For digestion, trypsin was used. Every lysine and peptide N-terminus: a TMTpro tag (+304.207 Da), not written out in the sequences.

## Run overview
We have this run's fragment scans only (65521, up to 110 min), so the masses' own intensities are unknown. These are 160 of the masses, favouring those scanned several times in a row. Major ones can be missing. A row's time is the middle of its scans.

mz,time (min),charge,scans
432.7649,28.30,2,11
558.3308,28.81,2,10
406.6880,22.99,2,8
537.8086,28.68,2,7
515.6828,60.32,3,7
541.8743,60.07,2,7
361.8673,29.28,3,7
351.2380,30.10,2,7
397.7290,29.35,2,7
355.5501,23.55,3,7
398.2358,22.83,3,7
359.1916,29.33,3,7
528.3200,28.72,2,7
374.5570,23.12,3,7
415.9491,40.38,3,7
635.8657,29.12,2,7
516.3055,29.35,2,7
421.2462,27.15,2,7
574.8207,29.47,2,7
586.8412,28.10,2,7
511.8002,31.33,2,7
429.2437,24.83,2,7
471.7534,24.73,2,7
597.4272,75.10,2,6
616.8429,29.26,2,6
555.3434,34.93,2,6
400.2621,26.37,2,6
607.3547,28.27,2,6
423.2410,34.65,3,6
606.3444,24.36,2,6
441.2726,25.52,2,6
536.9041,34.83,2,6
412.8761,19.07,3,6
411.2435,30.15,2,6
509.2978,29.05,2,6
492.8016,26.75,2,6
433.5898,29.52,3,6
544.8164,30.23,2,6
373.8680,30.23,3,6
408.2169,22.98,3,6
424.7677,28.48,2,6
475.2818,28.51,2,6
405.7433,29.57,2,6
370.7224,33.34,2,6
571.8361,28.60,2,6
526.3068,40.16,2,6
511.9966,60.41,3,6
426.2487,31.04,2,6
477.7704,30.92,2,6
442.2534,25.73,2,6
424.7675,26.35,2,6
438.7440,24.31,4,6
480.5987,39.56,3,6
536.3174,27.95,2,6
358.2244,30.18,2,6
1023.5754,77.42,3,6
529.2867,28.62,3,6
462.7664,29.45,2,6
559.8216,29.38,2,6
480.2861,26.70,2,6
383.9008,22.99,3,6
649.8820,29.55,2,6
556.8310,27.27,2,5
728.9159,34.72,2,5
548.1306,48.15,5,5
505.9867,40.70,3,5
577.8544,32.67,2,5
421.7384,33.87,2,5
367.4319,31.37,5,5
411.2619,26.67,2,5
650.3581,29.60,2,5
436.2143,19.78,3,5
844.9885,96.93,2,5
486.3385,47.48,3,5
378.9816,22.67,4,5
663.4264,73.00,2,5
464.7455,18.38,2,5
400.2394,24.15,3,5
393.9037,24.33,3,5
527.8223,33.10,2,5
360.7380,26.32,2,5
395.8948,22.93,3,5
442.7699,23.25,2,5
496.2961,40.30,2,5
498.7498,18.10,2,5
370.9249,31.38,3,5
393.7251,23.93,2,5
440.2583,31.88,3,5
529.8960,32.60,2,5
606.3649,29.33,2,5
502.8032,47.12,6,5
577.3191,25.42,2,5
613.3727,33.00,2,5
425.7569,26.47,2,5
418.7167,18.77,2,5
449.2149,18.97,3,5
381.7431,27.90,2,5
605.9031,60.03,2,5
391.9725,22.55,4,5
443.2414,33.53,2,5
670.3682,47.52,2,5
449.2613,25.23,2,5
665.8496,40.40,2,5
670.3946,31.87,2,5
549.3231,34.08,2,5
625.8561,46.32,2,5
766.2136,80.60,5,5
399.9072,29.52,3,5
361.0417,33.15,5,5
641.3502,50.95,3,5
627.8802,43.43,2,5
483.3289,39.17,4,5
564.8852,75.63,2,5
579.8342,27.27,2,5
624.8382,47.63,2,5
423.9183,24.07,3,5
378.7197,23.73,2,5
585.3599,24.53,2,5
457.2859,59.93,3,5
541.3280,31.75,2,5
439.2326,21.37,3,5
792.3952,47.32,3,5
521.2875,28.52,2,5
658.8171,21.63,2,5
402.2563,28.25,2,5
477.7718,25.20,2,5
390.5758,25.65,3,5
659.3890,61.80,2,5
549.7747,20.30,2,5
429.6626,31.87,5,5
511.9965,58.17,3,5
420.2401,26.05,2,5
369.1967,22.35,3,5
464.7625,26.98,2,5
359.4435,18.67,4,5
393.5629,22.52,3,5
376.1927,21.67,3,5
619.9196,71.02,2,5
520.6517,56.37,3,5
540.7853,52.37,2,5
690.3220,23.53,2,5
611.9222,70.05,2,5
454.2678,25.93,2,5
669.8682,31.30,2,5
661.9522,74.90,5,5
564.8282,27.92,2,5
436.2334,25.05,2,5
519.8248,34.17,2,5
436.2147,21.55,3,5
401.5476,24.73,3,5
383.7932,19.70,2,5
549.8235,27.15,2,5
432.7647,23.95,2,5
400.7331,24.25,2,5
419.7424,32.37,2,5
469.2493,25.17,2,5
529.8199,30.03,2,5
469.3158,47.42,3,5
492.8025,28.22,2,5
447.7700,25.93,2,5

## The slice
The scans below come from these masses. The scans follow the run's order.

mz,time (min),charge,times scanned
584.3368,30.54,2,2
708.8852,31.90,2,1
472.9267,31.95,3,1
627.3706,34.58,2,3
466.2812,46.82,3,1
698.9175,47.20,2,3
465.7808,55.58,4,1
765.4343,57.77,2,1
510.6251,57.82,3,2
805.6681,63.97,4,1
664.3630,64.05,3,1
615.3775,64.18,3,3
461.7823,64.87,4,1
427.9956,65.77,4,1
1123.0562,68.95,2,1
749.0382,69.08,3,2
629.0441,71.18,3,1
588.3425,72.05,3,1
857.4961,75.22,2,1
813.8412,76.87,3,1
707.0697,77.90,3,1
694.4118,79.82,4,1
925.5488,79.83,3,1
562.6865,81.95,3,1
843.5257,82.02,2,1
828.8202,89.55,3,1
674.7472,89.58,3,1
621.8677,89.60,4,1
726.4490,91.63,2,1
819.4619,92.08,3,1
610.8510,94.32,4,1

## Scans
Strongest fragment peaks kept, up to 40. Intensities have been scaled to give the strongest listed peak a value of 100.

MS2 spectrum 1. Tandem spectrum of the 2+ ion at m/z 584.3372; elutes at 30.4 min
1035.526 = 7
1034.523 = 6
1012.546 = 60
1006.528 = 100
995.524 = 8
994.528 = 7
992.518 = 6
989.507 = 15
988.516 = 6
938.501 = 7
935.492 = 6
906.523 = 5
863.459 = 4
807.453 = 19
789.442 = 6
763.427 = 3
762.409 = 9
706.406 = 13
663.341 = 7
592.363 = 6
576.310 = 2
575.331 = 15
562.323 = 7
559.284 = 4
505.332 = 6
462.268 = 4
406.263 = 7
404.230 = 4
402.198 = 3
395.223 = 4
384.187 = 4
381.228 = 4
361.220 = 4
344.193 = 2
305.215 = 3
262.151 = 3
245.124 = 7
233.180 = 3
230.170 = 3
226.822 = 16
Candidates:
- TVSNTVSR, 0.99
Marked peaks: y2-NH3 = 245.124, y2 = 262.151, cleaved tag = 305.215, y3-NH3 = 344.193, y3 = 361.220, int(VSNT) = 402.198, b1 = 406.263, y4 = 462.268, b2 = 505.332, y5-NH3 = 559.284, parent-H2O++ = 575.331, y5 = 576.310, b3 = 592.363, y6 = 663.341, b4 = 706.406, y7 = 762.409, b5-H2O = 789.442, b5 = 807.453, b6 = 906.523

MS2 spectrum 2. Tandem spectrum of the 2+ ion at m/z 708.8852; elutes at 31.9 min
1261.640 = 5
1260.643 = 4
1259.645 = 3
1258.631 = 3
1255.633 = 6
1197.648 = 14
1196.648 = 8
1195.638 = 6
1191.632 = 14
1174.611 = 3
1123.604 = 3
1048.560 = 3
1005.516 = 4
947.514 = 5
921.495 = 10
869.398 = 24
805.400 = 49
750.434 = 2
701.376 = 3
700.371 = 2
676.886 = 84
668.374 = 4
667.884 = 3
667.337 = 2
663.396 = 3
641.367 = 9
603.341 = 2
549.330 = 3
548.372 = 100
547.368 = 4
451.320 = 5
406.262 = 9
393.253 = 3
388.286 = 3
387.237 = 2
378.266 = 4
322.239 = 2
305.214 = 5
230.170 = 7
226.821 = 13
Candidates:
- TM(+15.99)NSDPK, 0.99
Marked peaks: cleaved tag = 305.214, a1 = 378.266, b1 = 406.262, y1 = 451.320, y2 = 548.372, b3-CH4SO = 603.341, y3 = 663.396, b3 = 667.337, parent-CH4SO++ = 676.886, parent-NH3++ = 700.371, y4 = 750.434, b5-CH4SO = 805.400, b5 = 869.398, y6-CH4SO = 947.514

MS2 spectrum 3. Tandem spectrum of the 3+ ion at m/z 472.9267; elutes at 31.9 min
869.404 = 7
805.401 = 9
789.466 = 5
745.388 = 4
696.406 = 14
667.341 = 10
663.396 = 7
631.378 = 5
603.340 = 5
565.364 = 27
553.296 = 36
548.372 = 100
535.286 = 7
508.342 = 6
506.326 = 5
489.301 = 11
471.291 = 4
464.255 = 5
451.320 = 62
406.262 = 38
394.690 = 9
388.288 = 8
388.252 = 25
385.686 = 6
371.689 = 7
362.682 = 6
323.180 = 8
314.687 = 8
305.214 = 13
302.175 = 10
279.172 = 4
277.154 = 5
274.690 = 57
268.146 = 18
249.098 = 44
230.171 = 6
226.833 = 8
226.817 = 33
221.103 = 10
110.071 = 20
Same neutral mass as scan 2, at another charge and at about the same time. The peaks in common include that scan's b1, b3, b5, y1, y2 and y3.
Candidates:
- TM(+15.99)NSDPK, 0.99
Marked peaks: y2++ = 274.690, cleaved tag = 305.214, b1 = 406.262, y1 = 451.320, b2-CH4SO = 489.301, b2-H2O = 535.286, y2 = 548.372, b2 = 553.296, b3-CH4SO = 603.340, y3 = 663.396, b3 = 667.341, b5-CH4SO = 805.401, b5 = 869.404

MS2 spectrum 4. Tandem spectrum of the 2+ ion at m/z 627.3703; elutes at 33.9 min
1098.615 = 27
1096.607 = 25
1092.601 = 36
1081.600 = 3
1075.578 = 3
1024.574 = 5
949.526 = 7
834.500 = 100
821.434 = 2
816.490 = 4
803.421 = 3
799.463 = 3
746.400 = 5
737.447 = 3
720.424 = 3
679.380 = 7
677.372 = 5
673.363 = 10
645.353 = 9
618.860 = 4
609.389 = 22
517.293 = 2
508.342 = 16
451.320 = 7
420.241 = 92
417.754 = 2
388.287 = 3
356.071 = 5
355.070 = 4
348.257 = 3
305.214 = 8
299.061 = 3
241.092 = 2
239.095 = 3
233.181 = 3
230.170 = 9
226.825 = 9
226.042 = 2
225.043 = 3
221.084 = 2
Candidates:
- N(+0.98)PAASGK, 0.90
Marked peaks: cleaved tag = 305.214, y6++ = 417.754, b1 = 420.241, y1 = 451.320, y2 = 508.342, b2 = 517.293, parent-NH3++ = 618.860, y5-NH3 = 720.424, y5 = 737.447, b5 = 746.400, b6 = 803.421, y6-H2O = 816.490, y6 = 834.500

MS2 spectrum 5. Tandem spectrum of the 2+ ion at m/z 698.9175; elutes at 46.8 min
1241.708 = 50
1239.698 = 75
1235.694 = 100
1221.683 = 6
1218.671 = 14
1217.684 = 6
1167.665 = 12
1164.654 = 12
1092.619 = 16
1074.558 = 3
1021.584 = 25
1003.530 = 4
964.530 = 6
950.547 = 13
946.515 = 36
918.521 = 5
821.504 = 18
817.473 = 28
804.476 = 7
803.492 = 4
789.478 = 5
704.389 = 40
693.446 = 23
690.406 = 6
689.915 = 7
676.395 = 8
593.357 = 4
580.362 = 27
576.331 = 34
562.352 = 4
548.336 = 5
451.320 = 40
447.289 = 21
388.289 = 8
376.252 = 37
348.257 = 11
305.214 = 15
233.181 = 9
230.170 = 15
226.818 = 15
Candidates:
- AAEQLEK, 0.99
Marked peaks: cleaved tag = 305.214, a1 = 348.257, b1 = 376.252, b2 = 447.289, y1 = 451.320, a3 = 548.336, y2-H2O = 562.352, b3 = 576.331, y2 = 580.362, a4 = 676.395, parent-H2O++ = 689.915, parent-NH3++ = 690.406, y3 = 693.446, b4 = 704.389, a5 = 789.478, y4-H2O = 803.492, y4-NH3 = 804.476, b5 = 817.473, y4 = 821.504, a6 = 918.521, b6 = 946.515, y5 = 950.547, y6 = 1021.584

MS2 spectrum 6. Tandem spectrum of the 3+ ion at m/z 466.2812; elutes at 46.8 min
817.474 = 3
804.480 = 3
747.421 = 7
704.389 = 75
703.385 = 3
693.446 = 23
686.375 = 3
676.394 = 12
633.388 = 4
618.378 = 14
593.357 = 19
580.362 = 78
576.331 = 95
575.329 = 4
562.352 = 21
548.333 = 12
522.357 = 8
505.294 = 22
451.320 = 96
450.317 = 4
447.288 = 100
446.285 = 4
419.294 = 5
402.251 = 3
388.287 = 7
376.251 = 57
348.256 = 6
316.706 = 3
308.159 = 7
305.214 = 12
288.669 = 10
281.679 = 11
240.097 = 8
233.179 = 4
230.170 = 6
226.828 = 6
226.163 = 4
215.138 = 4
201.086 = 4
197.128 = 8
The same neutral mass as scan 5, at another charge and at about the same time. Shared peaks include that scan's b1, b2, b3, b4, b5, y1, y2 and y3.
Candidates:
- AAEQLEK, 0.98
Marked peaks: int(AE) = 201.086, y1++ = 226.163, y2-H2O++ = 281.679, cleaved tag = 305.214, a1 = 348.256, b1 = 376.251, y4-H2O++ = 402.251, a2 = 419.294, b2 = 447.288, y1 = 451.320, a3 = 548.333, y2-H2O = 562.352, b3 = 576.331, y2 = 580.362, a4 = 676.394, b4-H2O = 686.375, y3 = 693.446, b4 = 704.389, y4-NH3 = 804.480, b5 = 817.474

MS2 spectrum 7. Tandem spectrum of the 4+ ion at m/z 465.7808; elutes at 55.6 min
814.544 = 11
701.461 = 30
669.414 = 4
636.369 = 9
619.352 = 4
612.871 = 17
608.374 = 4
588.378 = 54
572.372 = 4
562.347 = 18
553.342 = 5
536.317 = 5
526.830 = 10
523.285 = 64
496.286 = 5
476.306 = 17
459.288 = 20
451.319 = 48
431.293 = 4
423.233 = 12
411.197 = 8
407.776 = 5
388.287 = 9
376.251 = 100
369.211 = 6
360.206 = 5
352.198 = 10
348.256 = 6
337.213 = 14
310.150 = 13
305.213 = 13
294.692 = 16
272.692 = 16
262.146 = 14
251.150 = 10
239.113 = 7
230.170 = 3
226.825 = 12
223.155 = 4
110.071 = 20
Candidates:
- AM(+15.99)ITATHLLHK, 0.99
Marked peaks: imm(H) = 110.071, int(HL-CO) = 223.155, int(TH) = 239.113, int(HL) = 251.150, y2++ = 294.692, cleaved tag = 305.213, int(ATH) = 310.150, a1 = 348.256, int(THL) = 352.198, b1 = 376.251, y4++ = 407.776, int(TATH) = 411.197, int(ATHL) = 423.233, y1 = 451.319, b2-CH4SO = 459.288, y5++ = 476.306, b2 = 523.285, y6++ = 526.830, y7-H2O++ = 553.342, y7++ = 562.347, b3-CH4SO = 572.372, y2 = 588.378, a3 = 608.374, y8++ = 612.871, b3 = 636.369, y9++ = 669.414, y3 = 701.461, y4 = 814.544

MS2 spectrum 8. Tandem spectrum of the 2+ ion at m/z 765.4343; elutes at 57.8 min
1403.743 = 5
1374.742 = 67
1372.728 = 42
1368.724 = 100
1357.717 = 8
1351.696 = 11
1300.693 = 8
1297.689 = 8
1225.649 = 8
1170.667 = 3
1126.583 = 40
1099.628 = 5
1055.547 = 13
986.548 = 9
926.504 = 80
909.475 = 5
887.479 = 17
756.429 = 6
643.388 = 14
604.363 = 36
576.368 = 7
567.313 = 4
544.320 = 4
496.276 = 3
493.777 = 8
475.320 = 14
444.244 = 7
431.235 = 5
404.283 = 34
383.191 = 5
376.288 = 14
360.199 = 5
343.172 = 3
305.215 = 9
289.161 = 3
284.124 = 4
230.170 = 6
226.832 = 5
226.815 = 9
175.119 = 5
Candidates:
- VAEPGEVLAAGGR, 0.99
Marked peaks: y1 = 175.119, int(EPG) = 284.124, y3 = 289.161, cleaved tag = 305.215, y4-NH3 = 343.172, y4 = 360.199, a1 = 376.288, int(PGEV) = 383.191, b1 = 404.283, y5 = 431.235, b2 = 475.320, int(PGEVL) = 496.276, y6 = 544.320, int(PGEVLA) = 567.313, a3 = 576.368, b3 = 604.363, y7 = 643.388, parent-H2O++ = 756.429, b6 = 887.479, y10-NH3 = 909.475, y10 = 926.504, b7 = 986.548, y11 = 1055.547, b8 = 1099.628, y12 = 1126.583, b9 = 1170.667

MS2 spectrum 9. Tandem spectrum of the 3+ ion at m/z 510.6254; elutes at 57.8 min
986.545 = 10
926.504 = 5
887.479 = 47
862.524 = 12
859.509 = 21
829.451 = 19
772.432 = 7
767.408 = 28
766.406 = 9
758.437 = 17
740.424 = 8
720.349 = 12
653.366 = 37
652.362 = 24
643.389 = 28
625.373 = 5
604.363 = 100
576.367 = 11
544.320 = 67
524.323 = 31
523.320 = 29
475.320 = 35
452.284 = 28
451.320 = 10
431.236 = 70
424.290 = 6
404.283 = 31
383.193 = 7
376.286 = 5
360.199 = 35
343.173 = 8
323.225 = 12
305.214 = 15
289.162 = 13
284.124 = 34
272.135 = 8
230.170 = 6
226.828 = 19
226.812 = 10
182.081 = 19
The same neutral mass as scan 8, at another charge and at about the same time. Recurring here: that scan's b6, b7, y3, y4, y5, y6, y7 and y10.
Candidates:
- VAEPGEVLAAGGR, 0.99
Marked peaks: y3-NH3 = 272.135, int(EPG) = 284.124, y3 = 289.162, cleaved tag = 305.214, y4-NH3 = 343.173, y4 = 360.199, a1 = 376.286, int(PGEV) = 383.193, b1 = 404.283, y5 = 431.236, b2 = 475.320, y6 = 544.320, a3 = 576.367, b3 = 604.363, y7 = 643.389, b5-H2O = 740.424, b5 = 758.437, y8 = 772.432, y9 = 829.451, b6 = 887.479, y10 = 926.504, b7 = 986.545

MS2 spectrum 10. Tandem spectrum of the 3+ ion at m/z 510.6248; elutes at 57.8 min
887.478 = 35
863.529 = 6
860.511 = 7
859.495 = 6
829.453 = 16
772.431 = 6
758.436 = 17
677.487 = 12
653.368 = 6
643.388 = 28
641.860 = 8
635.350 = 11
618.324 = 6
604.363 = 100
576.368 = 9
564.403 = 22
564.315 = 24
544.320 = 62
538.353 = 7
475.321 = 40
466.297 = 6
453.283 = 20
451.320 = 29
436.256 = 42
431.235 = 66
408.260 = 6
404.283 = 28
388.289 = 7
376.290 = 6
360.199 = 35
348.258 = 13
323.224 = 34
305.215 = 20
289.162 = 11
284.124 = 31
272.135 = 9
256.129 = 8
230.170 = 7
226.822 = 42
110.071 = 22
Same neutral mass as scan 8, in a different charge state and at about the same time. Recurring here: that scan's b2, b3, b6, y3, y4, y5, y6 and y7.
Candidates:
- VAEPGEVLAAGGR, 0.99
Marked peaks: y3-NH3 = 272.135, int(EPG) = 284.124, y3 = 289.162, cleaved tag = 305.215, y4 = 360.199, a1 = 376.290, b1 = 404.283, y5 = 431.235, b2 = 475.321, y6 = 544.320, a3 = 576.368, b3 = 604.363, y7 = 643.388, b5 = 758.436, y8 = 772.431, y9 = 829.453, b6 = 887.478

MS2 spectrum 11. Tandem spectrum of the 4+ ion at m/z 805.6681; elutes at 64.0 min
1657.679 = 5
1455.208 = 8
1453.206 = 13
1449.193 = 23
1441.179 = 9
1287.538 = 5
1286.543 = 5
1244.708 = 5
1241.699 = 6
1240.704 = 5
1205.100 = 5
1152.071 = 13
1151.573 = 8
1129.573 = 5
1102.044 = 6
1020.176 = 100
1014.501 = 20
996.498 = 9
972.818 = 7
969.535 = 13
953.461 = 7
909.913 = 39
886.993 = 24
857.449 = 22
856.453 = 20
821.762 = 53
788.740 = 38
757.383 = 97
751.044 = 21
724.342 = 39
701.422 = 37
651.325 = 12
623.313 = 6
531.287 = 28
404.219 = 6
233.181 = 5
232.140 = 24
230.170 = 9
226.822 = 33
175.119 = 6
Candidates:
- GSSDRYFQSDNAADKLVPEGIEGR, 0.99
Marked peaks: y1 = 175.119, y2 = 232.140, b5++ = 404.219, y5 = 531.287, b8++ = 623.313, b4 = 651.325, y10++ = 701.422, b10++ = 724.342, b15+++ = 751.044, y7 = 757.383, b16+++ = 788.740, b17+++ = 821.762, y8 = 856.453, y14++ = 886.993, b14++ = 909.913, y9 = 969.535

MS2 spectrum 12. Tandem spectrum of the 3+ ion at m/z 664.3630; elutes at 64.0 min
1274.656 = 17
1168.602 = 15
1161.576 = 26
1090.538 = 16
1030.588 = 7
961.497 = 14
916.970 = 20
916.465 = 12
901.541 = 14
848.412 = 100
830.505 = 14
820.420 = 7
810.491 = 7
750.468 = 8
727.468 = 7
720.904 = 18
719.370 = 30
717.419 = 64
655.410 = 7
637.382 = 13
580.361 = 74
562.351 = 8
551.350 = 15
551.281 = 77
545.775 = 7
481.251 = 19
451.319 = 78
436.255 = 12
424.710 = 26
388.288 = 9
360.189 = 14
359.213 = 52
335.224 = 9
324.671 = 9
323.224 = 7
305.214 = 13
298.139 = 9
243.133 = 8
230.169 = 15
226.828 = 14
Candidates:
- MDPAEIEALHEK, 0.99
Marked peaks: int(EI) = 243.133, int(PAE) = 298.139, cleaved tag = 305.214, y3++ = 359.213, b1 = 436.255, y1 = 451.319, b2 = 551.281, y2-H2O = 562.351, y2 = 580.361, y3 = 717.419, b4 = 719.370, y10++ = 720.904, a5 = 820.420, y4 = 830.505, b5 = 848.412, y5 = 901.541, b6 = 961.497, y6 = 1030.588, b7 = 1090.538, b8 = 1161.576, b9 = 1274.656

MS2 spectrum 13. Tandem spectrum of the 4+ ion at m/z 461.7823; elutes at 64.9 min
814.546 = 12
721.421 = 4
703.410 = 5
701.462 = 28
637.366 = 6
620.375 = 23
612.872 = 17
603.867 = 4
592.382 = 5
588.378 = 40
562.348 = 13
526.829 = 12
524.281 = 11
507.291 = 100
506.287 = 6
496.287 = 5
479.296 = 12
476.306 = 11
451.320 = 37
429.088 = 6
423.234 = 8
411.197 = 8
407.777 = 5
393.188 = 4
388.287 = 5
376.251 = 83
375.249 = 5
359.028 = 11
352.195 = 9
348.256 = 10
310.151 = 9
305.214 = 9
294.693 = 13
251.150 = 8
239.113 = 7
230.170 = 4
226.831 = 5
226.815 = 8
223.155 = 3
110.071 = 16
Against scan 7, this peptide measures about 15.99 Da lighter. Recurring here: scan 7's y2++, y3, y4, y4++, y5++, y6++, y7++ and y8++. Shifted by that mass: scan 7's b2 to 507.291, b3 to 620.375.
Candidates:
- AMITATHLLHK, 0.99
Marked peaks: imm(H) = 110.071, int(HL-CO) = 223.155, int(TH) = 239.113, int(HL) = 251.150, y2++ = 294.693, cleaved tag = 305.214, int(ATH) = 310.151, a1 = 348.256, int(THL) = 352.195, b1 = 376.251, y4++ = 407.777, int(TATH) = 411.197, int(ATHL) = 423.234, y1 = 451.320, y5++ = 476.306, a2 = 479.296, b2 = 507.291, y6++ = 526.829, y7++ = 562.348, y2 = 588.378, a3 = 592.382, y8-H2O++ = 603.867, y8++ = 612.872, b3 = 620.375, y3 = 701.462, b4-H2O = 703.410, b4 = 721.421, y4 = 814.546

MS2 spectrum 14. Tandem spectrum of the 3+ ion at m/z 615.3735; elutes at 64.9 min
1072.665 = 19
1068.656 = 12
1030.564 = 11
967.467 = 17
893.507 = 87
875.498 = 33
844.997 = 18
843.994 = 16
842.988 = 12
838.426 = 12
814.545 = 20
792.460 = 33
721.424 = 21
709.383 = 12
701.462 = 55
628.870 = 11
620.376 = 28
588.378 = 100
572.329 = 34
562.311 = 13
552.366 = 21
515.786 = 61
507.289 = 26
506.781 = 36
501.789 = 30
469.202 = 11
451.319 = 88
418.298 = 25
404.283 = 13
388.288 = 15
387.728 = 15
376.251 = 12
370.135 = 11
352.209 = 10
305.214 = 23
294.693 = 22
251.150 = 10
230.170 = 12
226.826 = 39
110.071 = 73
The same neutral mass as scan 13, in a different charge state and at about the same time. The peaks in common include scan 13's b2, b3, b4, y1, y2, y2++, y3 and y4.
Candidates:
- AMITATHLLHK, 0.99
Marked peaks: imm(H) = 110.071, int(HL) = 251.150, y2++ = 294.693, cleaved tag = 305.214, b1 = 376.251, y1 = 451.319, b7-H2O++ = 506.781, b2 = 507.289, b7++ = 515.786, b8++ = 572.329, y2 = 588.378, b3 = 620.376, b9++ = 628.870, y3 = 701.462, b4 = 721.424, b5 = 792.460, y4 = 814.545, b6-H2O = 875.498, b6 = 893.507, b7 = 1030.564

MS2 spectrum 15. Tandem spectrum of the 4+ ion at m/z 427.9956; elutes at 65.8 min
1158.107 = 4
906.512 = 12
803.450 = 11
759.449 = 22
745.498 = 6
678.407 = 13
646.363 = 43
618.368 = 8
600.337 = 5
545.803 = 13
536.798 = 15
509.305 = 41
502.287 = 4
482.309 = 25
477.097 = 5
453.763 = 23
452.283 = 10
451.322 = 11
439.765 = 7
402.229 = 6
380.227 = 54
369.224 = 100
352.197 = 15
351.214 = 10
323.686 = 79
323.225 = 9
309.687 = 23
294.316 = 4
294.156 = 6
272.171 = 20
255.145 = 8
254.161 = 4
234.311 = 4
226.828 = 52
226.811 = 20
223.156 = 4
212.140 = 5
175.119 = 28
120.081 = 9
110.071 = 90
Candidates:
- FGHLFPSHLPPR, 0.99
Marked peaks: imm(H) = 110.071, imm(F) = 120.081, y1 = 175.119, y2-H2O = 254.161, y2-NH3 = 255.145, y2 = 272.171, b3++ = 323.686, y3-H2O = 351.214, y3-NH3 = 352.197, y3 = 369.224, b4++ = 380.227, y7++ = 402.229, b1 = 452.283, b5++ = 453.763, y4 = 482.309, b6++ = 502.287, b2 = 509.305, b7-H2O++ = 536.798, b7++ = 545.803, a3 = 618.368, b3 = 646.363, b4 = 759.449, y7 = 803.450, b5 = 906.512

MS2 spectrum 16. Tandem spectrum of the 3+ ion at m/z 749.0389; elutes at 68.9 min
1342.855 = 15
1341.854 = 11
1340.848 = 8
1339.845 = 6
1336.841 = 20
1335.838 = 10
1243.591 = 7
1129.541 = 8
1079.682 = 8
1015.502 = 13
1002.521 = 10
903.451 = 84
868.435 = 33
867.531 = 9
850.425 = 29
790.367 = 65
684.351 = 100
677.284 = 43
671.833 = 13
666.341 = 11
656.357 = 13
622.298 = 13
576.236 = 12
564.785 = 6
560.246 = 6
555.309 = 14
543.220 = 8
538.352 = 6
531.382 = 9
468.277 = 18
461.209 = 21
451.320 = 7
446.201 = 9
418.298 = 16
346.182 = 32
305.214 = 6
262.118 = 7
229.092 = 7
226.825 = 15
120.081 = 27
Candidates:
- YSEPSFNNVIITDDNGR, 0.99
Marked peaks: imm(F) = 120.081, int(NN) = 229.092, int(FN) = 262.118, cleaved tag = 305.214, y3 = 346.182, int(PSFN) = 446.201, y4 = 461.209, b1 = 468.277, b2 = 555.309, int(PSFNN) = 560.246, y5 = 576.236, a3 = 656.357, b3-H2O = 666.341, y6 = 677.284, b3 = 684.351, y7 = 790.367, b5-H2O = 850.425, b5 = 868.435, y8 = 903.451, y9 = 1002.521, b6 = 1015.502, b7 = 1129.541, b8 = 1243.591

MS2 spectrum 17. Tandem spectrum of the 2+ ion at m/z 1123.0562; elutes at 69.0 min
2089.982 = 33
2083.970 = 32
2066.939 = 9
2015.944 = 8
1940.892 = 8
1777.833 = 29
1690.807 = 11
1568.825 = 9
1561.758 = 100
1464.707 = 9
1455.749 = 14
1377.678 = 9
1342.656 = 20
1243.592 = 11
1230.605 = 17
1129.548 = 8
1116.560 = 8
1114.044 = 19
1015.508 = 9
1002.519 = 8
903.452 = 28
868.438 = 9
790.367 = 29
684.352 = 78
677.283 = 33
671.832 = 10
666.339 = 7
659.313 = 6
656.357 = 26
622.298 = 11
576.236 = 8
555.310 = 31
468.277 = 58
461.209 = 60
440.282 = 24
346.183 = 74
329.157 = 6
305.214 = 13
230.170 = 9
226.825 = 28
Same neutral mass as scan 16, at another charge and at about the same time. Recurring here: that scan's b8, y3, y4, y5, y6, y7, y8 and y9.
Candidates:
- YSEPSFNNVIITDDNGR, 0.99
Marked peaks: cleaved tag = 305.214, y3-NH3 = 329.157, y3 = 346.183, a1 = 440.282, y4 = 461.209, b1 = 468.277, b2 = 555.310, y5 = 576.236, a3 = 656.357, int(PSFNNV) = 659.313, b3-H2O = 666.339, y6 = 677.283, b3 = 684.352, y7 = 790.367, b5 = 868.438, y8 = 903.452, y9 = 1002.519, b6 = 1015.508, parent-H2O++ = 1114.044, y10 = 1116.560, b7 = 1129.548, y11 = 1230.605, b8 = 1243.592, b9 = 1342.656, y12 = 1377.678, b10 = 1455.749, y13 = 1464.707, y14 = 1561.758, b11 = 1568.825, y15 = 1690.807, y16 = 1777.833

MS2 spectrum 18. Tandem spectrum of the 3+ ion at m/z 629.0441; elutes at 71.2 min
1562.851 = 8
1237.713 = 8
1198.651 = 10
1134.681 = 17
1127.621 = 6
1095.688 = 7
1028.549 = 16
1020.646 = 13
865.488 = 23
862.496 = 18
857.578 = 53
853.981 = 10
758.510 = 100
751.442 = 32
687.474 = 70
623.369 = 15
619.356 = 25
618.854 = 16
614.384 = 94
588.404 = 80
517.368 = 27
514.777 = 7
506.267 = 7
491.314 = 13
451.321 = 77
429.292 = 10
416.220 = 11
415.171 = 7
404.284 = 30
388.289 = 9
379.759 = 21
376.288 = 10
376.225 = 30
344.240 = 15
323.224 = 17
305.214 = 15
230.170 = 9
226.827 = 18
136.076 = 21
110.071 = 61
Candidates:
- VLAVAVYNHYK, 0.99
Marked peaks: imm(H) = 110.071, imm(Y) = 136.076, cleaved tag = 305.214, y3++ = 376.225, a1 = 376.288, b1 = 404.284, int(YNH) = 415.171, y1 = 451.321, y5-NH3++ = 506.267, y5++ = 514.777, b2 = 517.368, b3 = 588.404, y2 = 614.384, parent-NH3+++ = 623.369, b4 = 687.474, y3 = 751.442, b5 = 758.510, b6 = 857.578, y4 = 865.488, b7 = 1020.646, y5 = 1028.549, y6 = 1127.621, b8 = 1134.681, y7 = 1198.651

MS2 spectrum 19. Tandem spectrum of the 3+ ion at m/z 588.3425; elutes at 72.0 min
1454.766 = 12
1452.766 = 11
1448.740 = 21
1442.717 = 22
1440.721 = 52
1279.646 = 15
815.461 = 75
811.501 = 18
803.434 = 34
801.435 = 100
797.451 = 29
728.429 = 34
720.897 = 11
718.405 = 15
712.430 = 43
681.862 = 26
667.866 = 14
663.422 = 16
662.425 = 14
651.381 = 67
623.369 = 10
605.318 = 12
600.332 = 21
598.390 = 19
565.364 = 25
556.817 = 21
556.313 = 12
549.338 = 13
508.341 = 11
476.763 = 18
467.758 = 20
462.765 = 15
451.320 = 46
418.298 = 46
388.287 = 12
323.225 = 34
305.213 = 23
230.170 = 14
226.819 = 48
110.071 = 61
Candidates:
- LFYSHVNFK, 0.99
Marked peaks: imm(H) = 110.071, cleaved tag = 305.213, b1 = 418.298, y1 = 451.320, b5-H2O++ = 467.758, b5++ = 476.763, b2 = 565.364, y2 = 598.390, y3 = 712.430, b3 = 728.429, b4-H2O = 797.451, y4 = 811.501, b4 = 815.461

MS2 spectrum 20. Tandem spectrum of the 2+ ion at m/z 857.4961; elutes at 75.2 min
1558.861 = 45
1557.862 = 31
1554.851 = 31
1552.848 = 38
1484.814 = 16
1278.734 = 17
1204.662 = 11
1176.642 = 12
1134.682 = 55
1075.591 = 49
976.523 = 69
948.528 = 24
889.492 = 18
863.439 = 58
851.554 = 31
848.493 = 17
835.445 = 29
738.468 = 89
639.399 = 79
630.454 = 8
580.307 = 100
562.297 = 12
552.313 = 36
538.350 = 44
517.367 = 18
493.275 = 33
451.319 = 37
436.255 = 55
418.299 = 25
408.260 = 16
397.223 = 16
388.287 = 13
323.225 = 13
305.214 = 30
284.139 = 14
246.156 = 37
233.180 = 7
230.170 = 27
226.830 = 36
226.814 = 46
Candidates:
- MGSPWIVTSK, 0.99
Marked peaks: int(PW) = 284.139, cleaved tag = 305.214, int(PWI) = 397.223, a1 = 408.260, b1 = 436.255, y1 = 451.319, b2 = 493.275, y2 = 538.350, a3 = 552.313, b3-H2O = 562.297, b3 = 580.307, y3 = 639.399, y4 = 738.468, a5 = 835.445, parent-H2O++ = 848.493, y5 = 851.554, b5 = 863.439, a6 = 948.528, b6 = 976.523, b7 = 1075.591, y7 = 1134.682, b8 = 1176.642, y9 = 1278.734

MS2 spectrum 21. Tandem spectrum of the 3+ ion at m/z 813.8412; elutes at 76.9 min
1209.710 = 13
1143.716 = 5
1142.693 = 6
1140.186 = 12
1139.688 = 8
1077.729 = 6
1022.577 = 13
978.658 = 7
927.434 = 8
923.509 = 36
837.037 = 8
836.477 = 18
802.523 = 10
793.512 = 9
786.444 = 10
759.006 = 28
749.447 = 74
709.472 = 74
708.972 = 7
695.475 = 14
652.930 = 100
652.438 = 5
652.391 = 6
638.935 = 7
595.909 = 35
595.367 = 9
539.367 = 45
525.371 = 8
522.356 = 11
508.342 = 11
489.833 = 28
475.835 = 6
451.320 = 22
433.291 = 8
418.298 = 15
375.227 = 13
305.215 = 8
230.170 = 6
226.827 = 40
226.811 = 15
Candidates:
- KQLVLNLVSSPGSGK, 0.99
Marked peaks: cleaved tag = 305.215, y5++ = 375.227, b2++ = 433.291, y1 = 451.320, b3++ = 489.833, y2 = 508.342, b4++ = 539.367, y3 = 595.367, b5++ = 595.909, y4 = 652.391, b6++ = 652.930, b7++ = 709.472, y5 = 749.447, b8++ = 759.006, b9-H2O++ = 793.512, b9++ = 802.523, y6 = 836.477, b10-H2O++ = 837.037, y7 = 923.509, b3 = 978.658, y8 = 1022.577, b4 = 1077.729

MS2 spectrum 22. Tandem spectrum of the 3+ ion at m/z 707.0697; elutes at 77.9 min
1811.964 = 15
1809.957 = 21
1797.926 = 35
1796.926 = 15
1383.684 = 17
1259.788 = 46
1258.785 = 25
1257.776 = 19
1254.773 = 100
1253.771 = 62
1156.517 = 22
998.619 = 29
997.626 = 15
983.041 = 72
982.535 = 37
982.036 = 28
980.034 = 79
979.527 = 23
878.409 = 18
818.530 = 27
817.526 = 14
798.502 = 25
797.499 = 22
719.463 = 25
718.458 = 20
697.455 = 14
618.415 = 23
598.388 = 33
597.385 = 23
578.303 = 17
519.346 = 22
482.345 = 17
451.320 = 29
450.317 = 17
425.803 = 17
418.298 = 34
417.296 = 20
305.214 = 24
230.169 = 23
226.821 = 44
Candidates:
- KLLFMGNEFAQGR, 0.90
Marked peaks: cleaved tag = 305.214, b2++ = 425.803, b3++ = 482.345, y5 = 578.303, y8 = 878.409, y10 = 1156.517

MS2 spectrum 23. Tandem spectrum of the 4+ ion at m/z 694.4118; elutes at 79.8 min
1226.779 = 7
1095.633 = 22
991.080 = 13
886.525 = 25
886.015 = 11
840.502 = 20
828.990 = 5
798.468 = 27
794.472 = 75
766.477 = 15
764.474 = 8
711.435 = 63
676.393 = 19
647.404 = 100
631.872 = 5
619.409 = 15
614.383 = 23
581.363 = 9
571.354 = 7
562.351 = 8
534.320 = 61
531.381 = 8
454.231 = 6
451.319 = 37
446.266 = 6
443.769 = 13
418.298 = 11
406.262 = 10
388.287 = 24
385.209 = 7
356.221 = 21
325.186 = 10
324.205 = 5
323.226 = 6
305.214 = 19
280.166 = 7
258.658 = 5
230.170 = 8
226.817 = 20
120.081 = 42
Candidates:
- TQLFPLNEKPSLSPYK, 0.99
Marked peaks: imm(F) = 120.081, cleaved tag = 305.214, int(PLN) = 325.186, y3++ = 356.221, int(PSLS) = 385.209, b1 = 406.262, y1 = 451.319, int(PLNE) = 454.231, b2 = 534.320, int(EK) = 562.351, y2 = 614.383, a3 = 619.409, b3 = 647.404, int(NEK) = 676.393, y3 = 711.435, y8++ = 764.474, a4 = 766.477, b4 = 794.472, y4 = 798.468, y9++ = 828.990, b9++ = 840.502, y10++ = 886.015, int(PLNEK) = 886.525, y12++ = 991.080, y7 = 1095.633

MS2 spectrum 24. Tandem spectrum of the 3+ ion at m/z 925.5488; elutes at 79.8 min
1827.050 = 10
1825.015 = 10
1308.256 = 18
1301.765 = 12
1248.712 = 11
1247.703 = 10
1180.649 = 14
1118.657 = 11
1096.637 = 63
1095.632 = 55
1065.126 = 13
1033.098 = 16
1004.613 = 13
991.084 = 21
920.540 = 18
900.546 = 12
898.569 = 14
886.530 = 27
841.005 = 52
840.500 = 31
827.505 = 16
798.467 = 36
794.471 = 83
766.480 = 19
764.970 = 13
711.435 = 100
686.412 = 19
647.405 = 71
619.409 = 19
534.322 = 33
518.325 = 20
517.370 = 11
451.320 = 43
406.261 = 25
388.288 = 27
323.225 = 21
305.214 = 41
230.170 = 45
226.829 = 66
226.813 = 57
The same neutral mass as scan 23, at another charge and at about the same time. The peaks in common include that scan's b3, b4, b9++, y1, y3, y4, y7 and y12++.
Candidates:
- TQLFPLNEKPSLSPYK, 0.99
Marked peaks: cleaved tag = 305.214, b1 = 406.261, y1 = 451.320, b2 = 534.322, a3 = 619.409, b3 = 647.405, y3 = 711.435, a4 = 766.480, b4 = 794.471, y4 = 798.467, b9++ = 840.500, b9++ 13C = 841.005, int(PLNEK) = 886.530, y12++ = 991.084, b6 = 1004.613, y7 = 1095.632, y7 13C = 1096.637, b7 = 1118.657, b8 = 1247.703, b8 13C = 1248.712

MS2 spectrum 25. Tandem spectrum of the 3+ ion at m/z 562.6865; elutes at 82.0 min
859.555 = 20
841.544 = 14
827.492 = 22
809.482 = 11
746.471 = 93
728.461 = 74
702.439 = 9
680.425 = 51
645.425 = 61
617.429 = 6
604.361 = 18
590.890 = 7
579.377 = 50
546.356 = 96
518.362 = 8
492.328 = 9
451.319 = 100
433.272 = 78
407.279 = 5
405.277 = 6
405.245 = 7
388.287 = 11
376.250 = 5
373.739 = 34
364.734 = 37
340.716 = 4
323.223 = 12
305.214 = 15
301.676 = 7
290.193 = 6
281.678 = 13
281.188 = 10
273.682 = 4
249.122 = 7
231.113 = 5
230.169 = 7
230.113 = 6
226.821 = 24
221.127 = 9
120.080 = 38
Candidates:
- QLVTIFTQK, 0.99
Marked peaks: imm(F) = 120.080, int(FT-CO) = 221.127, int(TQ) = 230.113, int(FT-H2O) = 231.113, int(FT) = 249.122, y2-NH3++ = 281.678, y2++ = 290.193, cleaved tag = 305.214, y3++ = 340.716, y4-H2O++ = 405.245, a1 = 405.277, b1 = 433.272, y1 = 451.319, a2 = 518.362, b2 = 546.356, y2 = 579.377, a3 = 617.429, b3 = 645.425, y3 = 680.425, b4-H2O = 728.461, b4 = 746.471, y4-H2O = 809.482, y4 = 827.492, b5-H2O = 841.544, b5 = 859.555

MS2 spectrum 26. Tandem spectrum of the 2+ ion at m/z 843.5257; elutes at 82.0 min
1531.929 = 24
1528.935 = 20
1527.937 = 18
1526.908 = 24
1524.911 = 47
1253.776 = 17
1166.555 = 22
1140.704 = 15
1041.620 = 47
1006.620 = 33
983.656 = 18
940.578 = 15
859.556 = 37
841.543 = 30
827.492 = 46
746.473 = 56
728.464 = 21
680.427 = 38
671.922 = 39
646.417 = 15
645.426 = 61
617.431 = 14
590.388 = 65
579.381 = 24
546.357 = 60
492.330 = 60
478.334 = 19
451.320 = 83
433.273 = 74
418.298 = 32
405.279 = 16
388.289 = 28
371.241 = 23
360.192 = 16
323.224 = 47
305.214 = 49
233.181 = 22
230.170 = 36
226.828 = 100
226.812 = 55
Same neutral mass as scan 25, at another charge and at about the same time. Recurring here: scan 25's b2, b3, b4, b5, y1, y2, y3 and y4.
Candidates:
- QLVTIFTQK, 0.99
Marked peaks: cleaved tag = 305.214, a1 = 405.279, b1 = 433.273, y1 = 451.320, b2 = 546.357, y2 = 579.381, a3 = 617.431, b3 = 645.426, y3 = 680.427, b4-H2O = 728.464, b4 = 746.473, y4 = 827.492, b5-H2O = 841.543, b5 = 859.556, y5 = 940.578, b6 = 1006.620, y6 = 1041.620, y7 = 1140.704, y8 = 1253.776

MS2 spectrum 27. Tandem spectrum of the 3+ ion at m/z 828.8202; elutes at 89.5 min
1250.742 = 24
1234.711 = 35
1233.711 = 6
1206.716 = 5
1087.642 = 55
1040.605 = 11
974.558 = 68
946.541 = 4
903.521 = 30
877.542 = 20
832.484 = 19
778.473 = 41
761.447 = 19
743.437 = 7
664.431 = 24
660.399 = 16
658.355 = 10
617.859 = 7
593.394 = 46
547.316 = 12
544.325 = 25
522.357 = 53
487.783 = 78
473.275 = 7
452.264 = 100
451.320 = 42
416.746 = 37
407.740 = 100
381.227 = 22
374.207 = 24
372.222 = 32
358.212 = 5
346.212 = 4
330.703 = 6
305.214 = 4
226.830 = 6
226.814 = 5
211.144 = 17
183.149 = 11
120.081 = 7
Candidates:
- NQLTAAALFPLYVNAAAK, 0.99
Marked peaks: imm(F) = 120.081, int(PL-CO) = 183.149, int(PL) = 211.144, cleaved tag = 305.214, int(LFP) = 358.212, int(PLY) = 374.207, y5-NH3++ = 381.227, y1 = 451.320, int(PLYV) = 473.275, y2 = 522.357, b2 = 547.316, y3 = 593.394, int(PLYVNA) = 658.355, b3 = 660.399, y4 = 664.431, b4-H2O = 743.437, b4 = 761.447, y5 = 778.473, b5 = 832.484, y6 = 877.542, b6 = 903.521, b7 = 974.558, y7 = 1040.605, b8 = 1087.642, a9 = 1206.716, y9-NH3 = 1233.711, b9 = 1234.711, y9 = 1250.742

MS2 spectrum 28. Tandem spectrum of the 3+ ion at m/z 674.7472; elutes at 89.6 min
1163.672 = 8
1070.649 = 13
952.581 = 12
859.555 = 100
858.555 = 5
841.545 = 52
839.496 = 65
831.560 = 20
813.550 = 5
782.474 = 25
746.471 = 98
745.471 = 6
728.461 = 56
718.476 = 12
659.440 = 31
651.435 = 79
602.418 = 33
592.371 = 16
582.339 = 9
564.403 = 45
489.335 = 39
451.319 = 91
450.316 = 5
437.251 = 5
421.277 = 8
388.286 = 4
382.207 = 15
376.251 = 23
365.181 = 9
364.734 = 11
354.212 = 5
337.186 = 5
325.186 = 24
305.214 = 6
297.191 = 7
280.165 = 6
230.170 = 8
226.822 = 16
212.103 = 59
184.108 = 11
Candidates:
- ALLGSLPNLGMSLK, 0.99
Marked peaks: int(PN-CO) = 184.108, int(PN) = 212.103, cleaved tag = 305.214, int(LPN) = 325.186, b1 = 376.251, int(PNLG) = 382.207, y1 = 451.319, b2 = 489.335, y2 = 564.403, y8++ = 582.339, b3 = 602.418, y3 = 651.435, b4 = 659.440, a5 = 718.476, b5-H2O = 728.461, b5 = 746.471, y4 = 782.474, a6 = 831.560, y5 = 839.496, b6-H2O = 841.545, b6 = 859.555, y6 = 952.581, b8 = 1070.649, y8 = 1163.672

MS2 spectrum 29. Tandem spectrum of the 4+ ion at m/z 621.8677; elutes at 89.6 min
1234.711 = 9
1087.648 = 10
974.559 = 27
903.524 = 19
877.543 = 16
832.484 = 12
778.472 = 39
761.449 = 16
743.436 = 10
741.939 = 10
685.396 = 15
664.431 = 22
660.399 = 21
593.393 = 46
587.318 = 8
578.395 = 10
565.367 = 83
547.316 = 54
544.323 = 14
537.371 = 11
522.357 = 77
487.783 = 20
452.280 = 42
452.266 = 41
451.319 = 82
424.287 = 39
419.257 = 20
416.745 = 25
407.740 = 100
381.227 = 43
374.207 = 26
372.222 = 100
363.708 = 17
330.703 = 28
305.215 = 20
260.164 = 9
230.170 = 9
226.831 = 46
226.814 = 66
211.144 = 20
The same neutral mass as scan 27, in a different charge state and at about the same time. Recurring here: scan 27's b8, b9, y1, y2, y3, y4, y5 and y6.
Candidates:
- NQLTAAALFPLYVNAAAK, 0.99
Marked peaks: int(PL) = 211.144, cleaved tag = 305.215, int(PLY) = 374.207, y5-NH3++ = 381.227, b1 = 419.257, y1 = 451.319, y2 = 522.357, b2 = 547.316, int(PLYVN) = 587.318, y3 = 593.393, b3 = 660.399, y4 = 664.431, b4-H2O = 743.436, b4 = 761.449, y5 = 778.472, b5 = 832.484, y6 = 877.543, b6 = 903.524, b7 = 974.559, b8 = 1087.648, b9 = 1234.711

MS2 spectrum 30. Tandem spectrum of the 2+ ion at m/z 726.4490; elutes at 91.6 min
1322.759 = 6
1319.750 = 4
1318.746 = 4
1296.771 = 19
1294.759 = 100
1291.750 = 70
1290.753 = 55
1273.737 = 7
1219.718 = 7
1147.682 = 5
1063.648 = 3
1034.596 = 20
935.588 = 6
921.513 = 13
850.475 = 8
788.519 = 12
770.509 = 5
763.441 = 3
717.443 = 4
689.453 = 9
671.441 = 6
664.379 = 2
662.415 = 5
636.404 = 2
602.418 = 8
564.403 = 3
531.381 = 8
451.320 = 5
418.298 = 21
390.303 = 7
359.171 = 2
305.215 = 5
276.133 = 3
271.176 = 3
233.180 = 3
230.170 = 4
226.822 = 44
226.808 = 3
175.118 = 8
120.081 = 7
Candidates:
- LLASVFQTLR, 0.99
Marked peaks: imm(F) = 120.081, y1 = 175.118, y2-NH3 = 271.176, cleaved tag = 305.215, a1 = 390.303, b1 = 418.298, b2 = 531.381, b3 = 602.418, y5 = 664.379, b4-H2O = 671.441, b4 = 689.453, parent-H2O++ = 717.443, y6 = 763.441, b5-H2O = 770.509, b5 = 788.519, y7 = 850.475, y8 = 921.513, b6 = 935.588, y9 = 1034.596, b7 = 1063.648

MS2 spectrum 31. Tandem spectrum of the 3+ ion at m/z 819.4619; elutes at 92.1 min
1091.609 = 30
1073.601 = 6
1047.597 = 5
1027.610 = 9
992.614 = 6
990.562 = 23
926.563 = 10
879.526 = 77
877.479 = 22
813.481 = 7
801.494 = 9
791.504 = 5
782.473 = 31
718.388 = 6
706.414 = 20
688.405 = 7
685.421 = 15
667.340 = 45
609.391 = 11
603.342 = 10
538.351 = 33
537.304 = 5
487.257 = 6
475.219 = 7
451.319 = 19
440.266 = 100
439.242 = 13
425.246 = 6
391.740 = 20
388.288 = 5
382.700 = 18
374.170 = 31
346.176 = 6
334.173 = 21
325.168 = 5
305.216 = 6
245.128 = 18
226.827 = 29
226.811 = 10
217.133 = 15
Candidates:
- M(+15.99)TNPLLTPFELPPFSK, 0.99
Marked peaks: int(PF-CO) = 217.133, int(PF) = 245.128, cleaved tag = 305.216, int(TPF) = 346.176, int(PFE) = 374.170, y4++ = 391.740, y5++ = 440.266, y1 = 451.319, int(TPFE) = 475.219, int(PFEL) = 487.257, y2 = 538.351, b3-CH4SO = 603.342, b3 = 667.340, y3 = 685.421, y4 = 782.473, b5-CH4SO = 813.481, b5 = 877.479, y5 = 879.526, b6-CH4SO = 926.563, b6 = 990.562, y6 = 992.614, b7-CH4SO = 1027.610, b7-H2O = 1073.601, b7 = 1091.609

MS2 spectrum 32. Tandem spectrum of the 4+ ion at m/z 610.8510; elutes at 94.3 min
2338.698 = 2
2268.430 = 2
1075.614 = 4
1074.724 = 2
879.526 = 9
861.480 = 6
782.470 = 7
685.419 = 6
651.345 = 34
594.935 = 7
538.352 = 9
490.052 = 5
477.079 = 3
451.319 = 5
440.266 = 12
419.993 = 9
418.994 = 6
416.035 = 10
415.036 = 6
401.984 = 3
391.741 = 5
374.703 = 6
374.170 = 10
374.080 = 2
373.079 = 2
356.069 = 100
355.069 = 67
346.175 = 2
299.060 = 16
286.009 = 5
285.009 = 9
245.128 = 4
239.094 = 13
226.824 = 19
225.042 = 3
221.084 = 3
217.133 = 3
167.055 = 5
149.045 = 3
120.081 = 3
Against scan 31, the neutral mass is about 15.99 Da lighter. Recurring here: that scan's y1, y2, y3, y4, y4++, y5 and y5++. Shifted by that mass: that scan's b3 to 651.345, b5 to 861.480, b7 to 1075.614.
Candidates:
- MTNPLLTPFELPPFSK, 0.99
Marked peaks: imm(F) = 120.081, int(TPF) = 346.175, int(PFE) = 374.170, y4++ = 391.741, y5++ = 440.266, y1 = 451.319, y2 = 538.352, b3 = 651.345, y3 = 685.419, y4 = 782.470, b5 = 861.480, y5 = 879.526, b7 = 1075.614

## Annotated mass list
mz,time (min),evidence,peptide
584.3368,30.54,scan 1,TVSNTVSR
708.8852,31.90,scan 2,TM(+15.99)NSDPK
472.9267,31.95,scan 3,TM(+15.99)NSDPK
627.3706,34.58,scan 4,N(+0.98)PAASGK
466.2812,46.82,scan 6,AAEQLEK
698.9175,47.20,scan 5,AAEQLEK
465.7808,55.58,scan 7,AM(+15.99)ITATHLLHK
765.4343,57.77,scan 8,VAEPGEVLAAGGR
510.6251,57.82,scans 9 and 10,VAEPGEVLAAGGR
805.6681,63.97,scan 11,GSSDRYFQSDNAADKLVPEGIEGR
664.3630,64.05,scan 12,MDPAEIEALHEK
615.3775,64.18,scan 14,AMITATHLLHK
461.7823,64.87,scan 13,AMITATHLLHK
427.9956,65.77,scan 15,FGHLFPSHLPPR
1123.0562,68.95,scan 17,YSEPSFNNVIITDDNGR
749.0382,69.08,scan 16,YSEPSFNNVIITDDNGR
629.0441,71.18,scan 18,VLAVAVYNHYK
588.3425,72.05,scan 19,LFYSHVNFK
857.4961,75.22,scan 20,MGSPWIVTSK
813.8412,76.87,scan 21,KQLVLNLVSSPGSGK
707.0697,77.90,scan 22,KLLFMGNEFAQGR
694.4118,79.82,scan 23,TQLFPLNEKPSLSPYK
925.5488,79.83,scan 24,TQLFPLNEKPSLSPYK
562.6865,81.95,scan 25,QLVTIFTQK
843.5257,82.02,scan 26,QLVTIFTQK
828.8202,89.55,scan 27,NQLTAAALFPLYVNAAAK
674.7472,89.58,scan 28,ALLGSLPNLGMSLK
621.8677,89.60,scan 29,NQLTAAALFPLYVNAAAK
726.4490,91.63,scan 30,LLASVFQTLR
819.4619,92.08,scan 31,M(+15.99)TNPLLTPFELPPFSK
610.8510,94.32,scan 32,MTNPLLTPFELPPFSK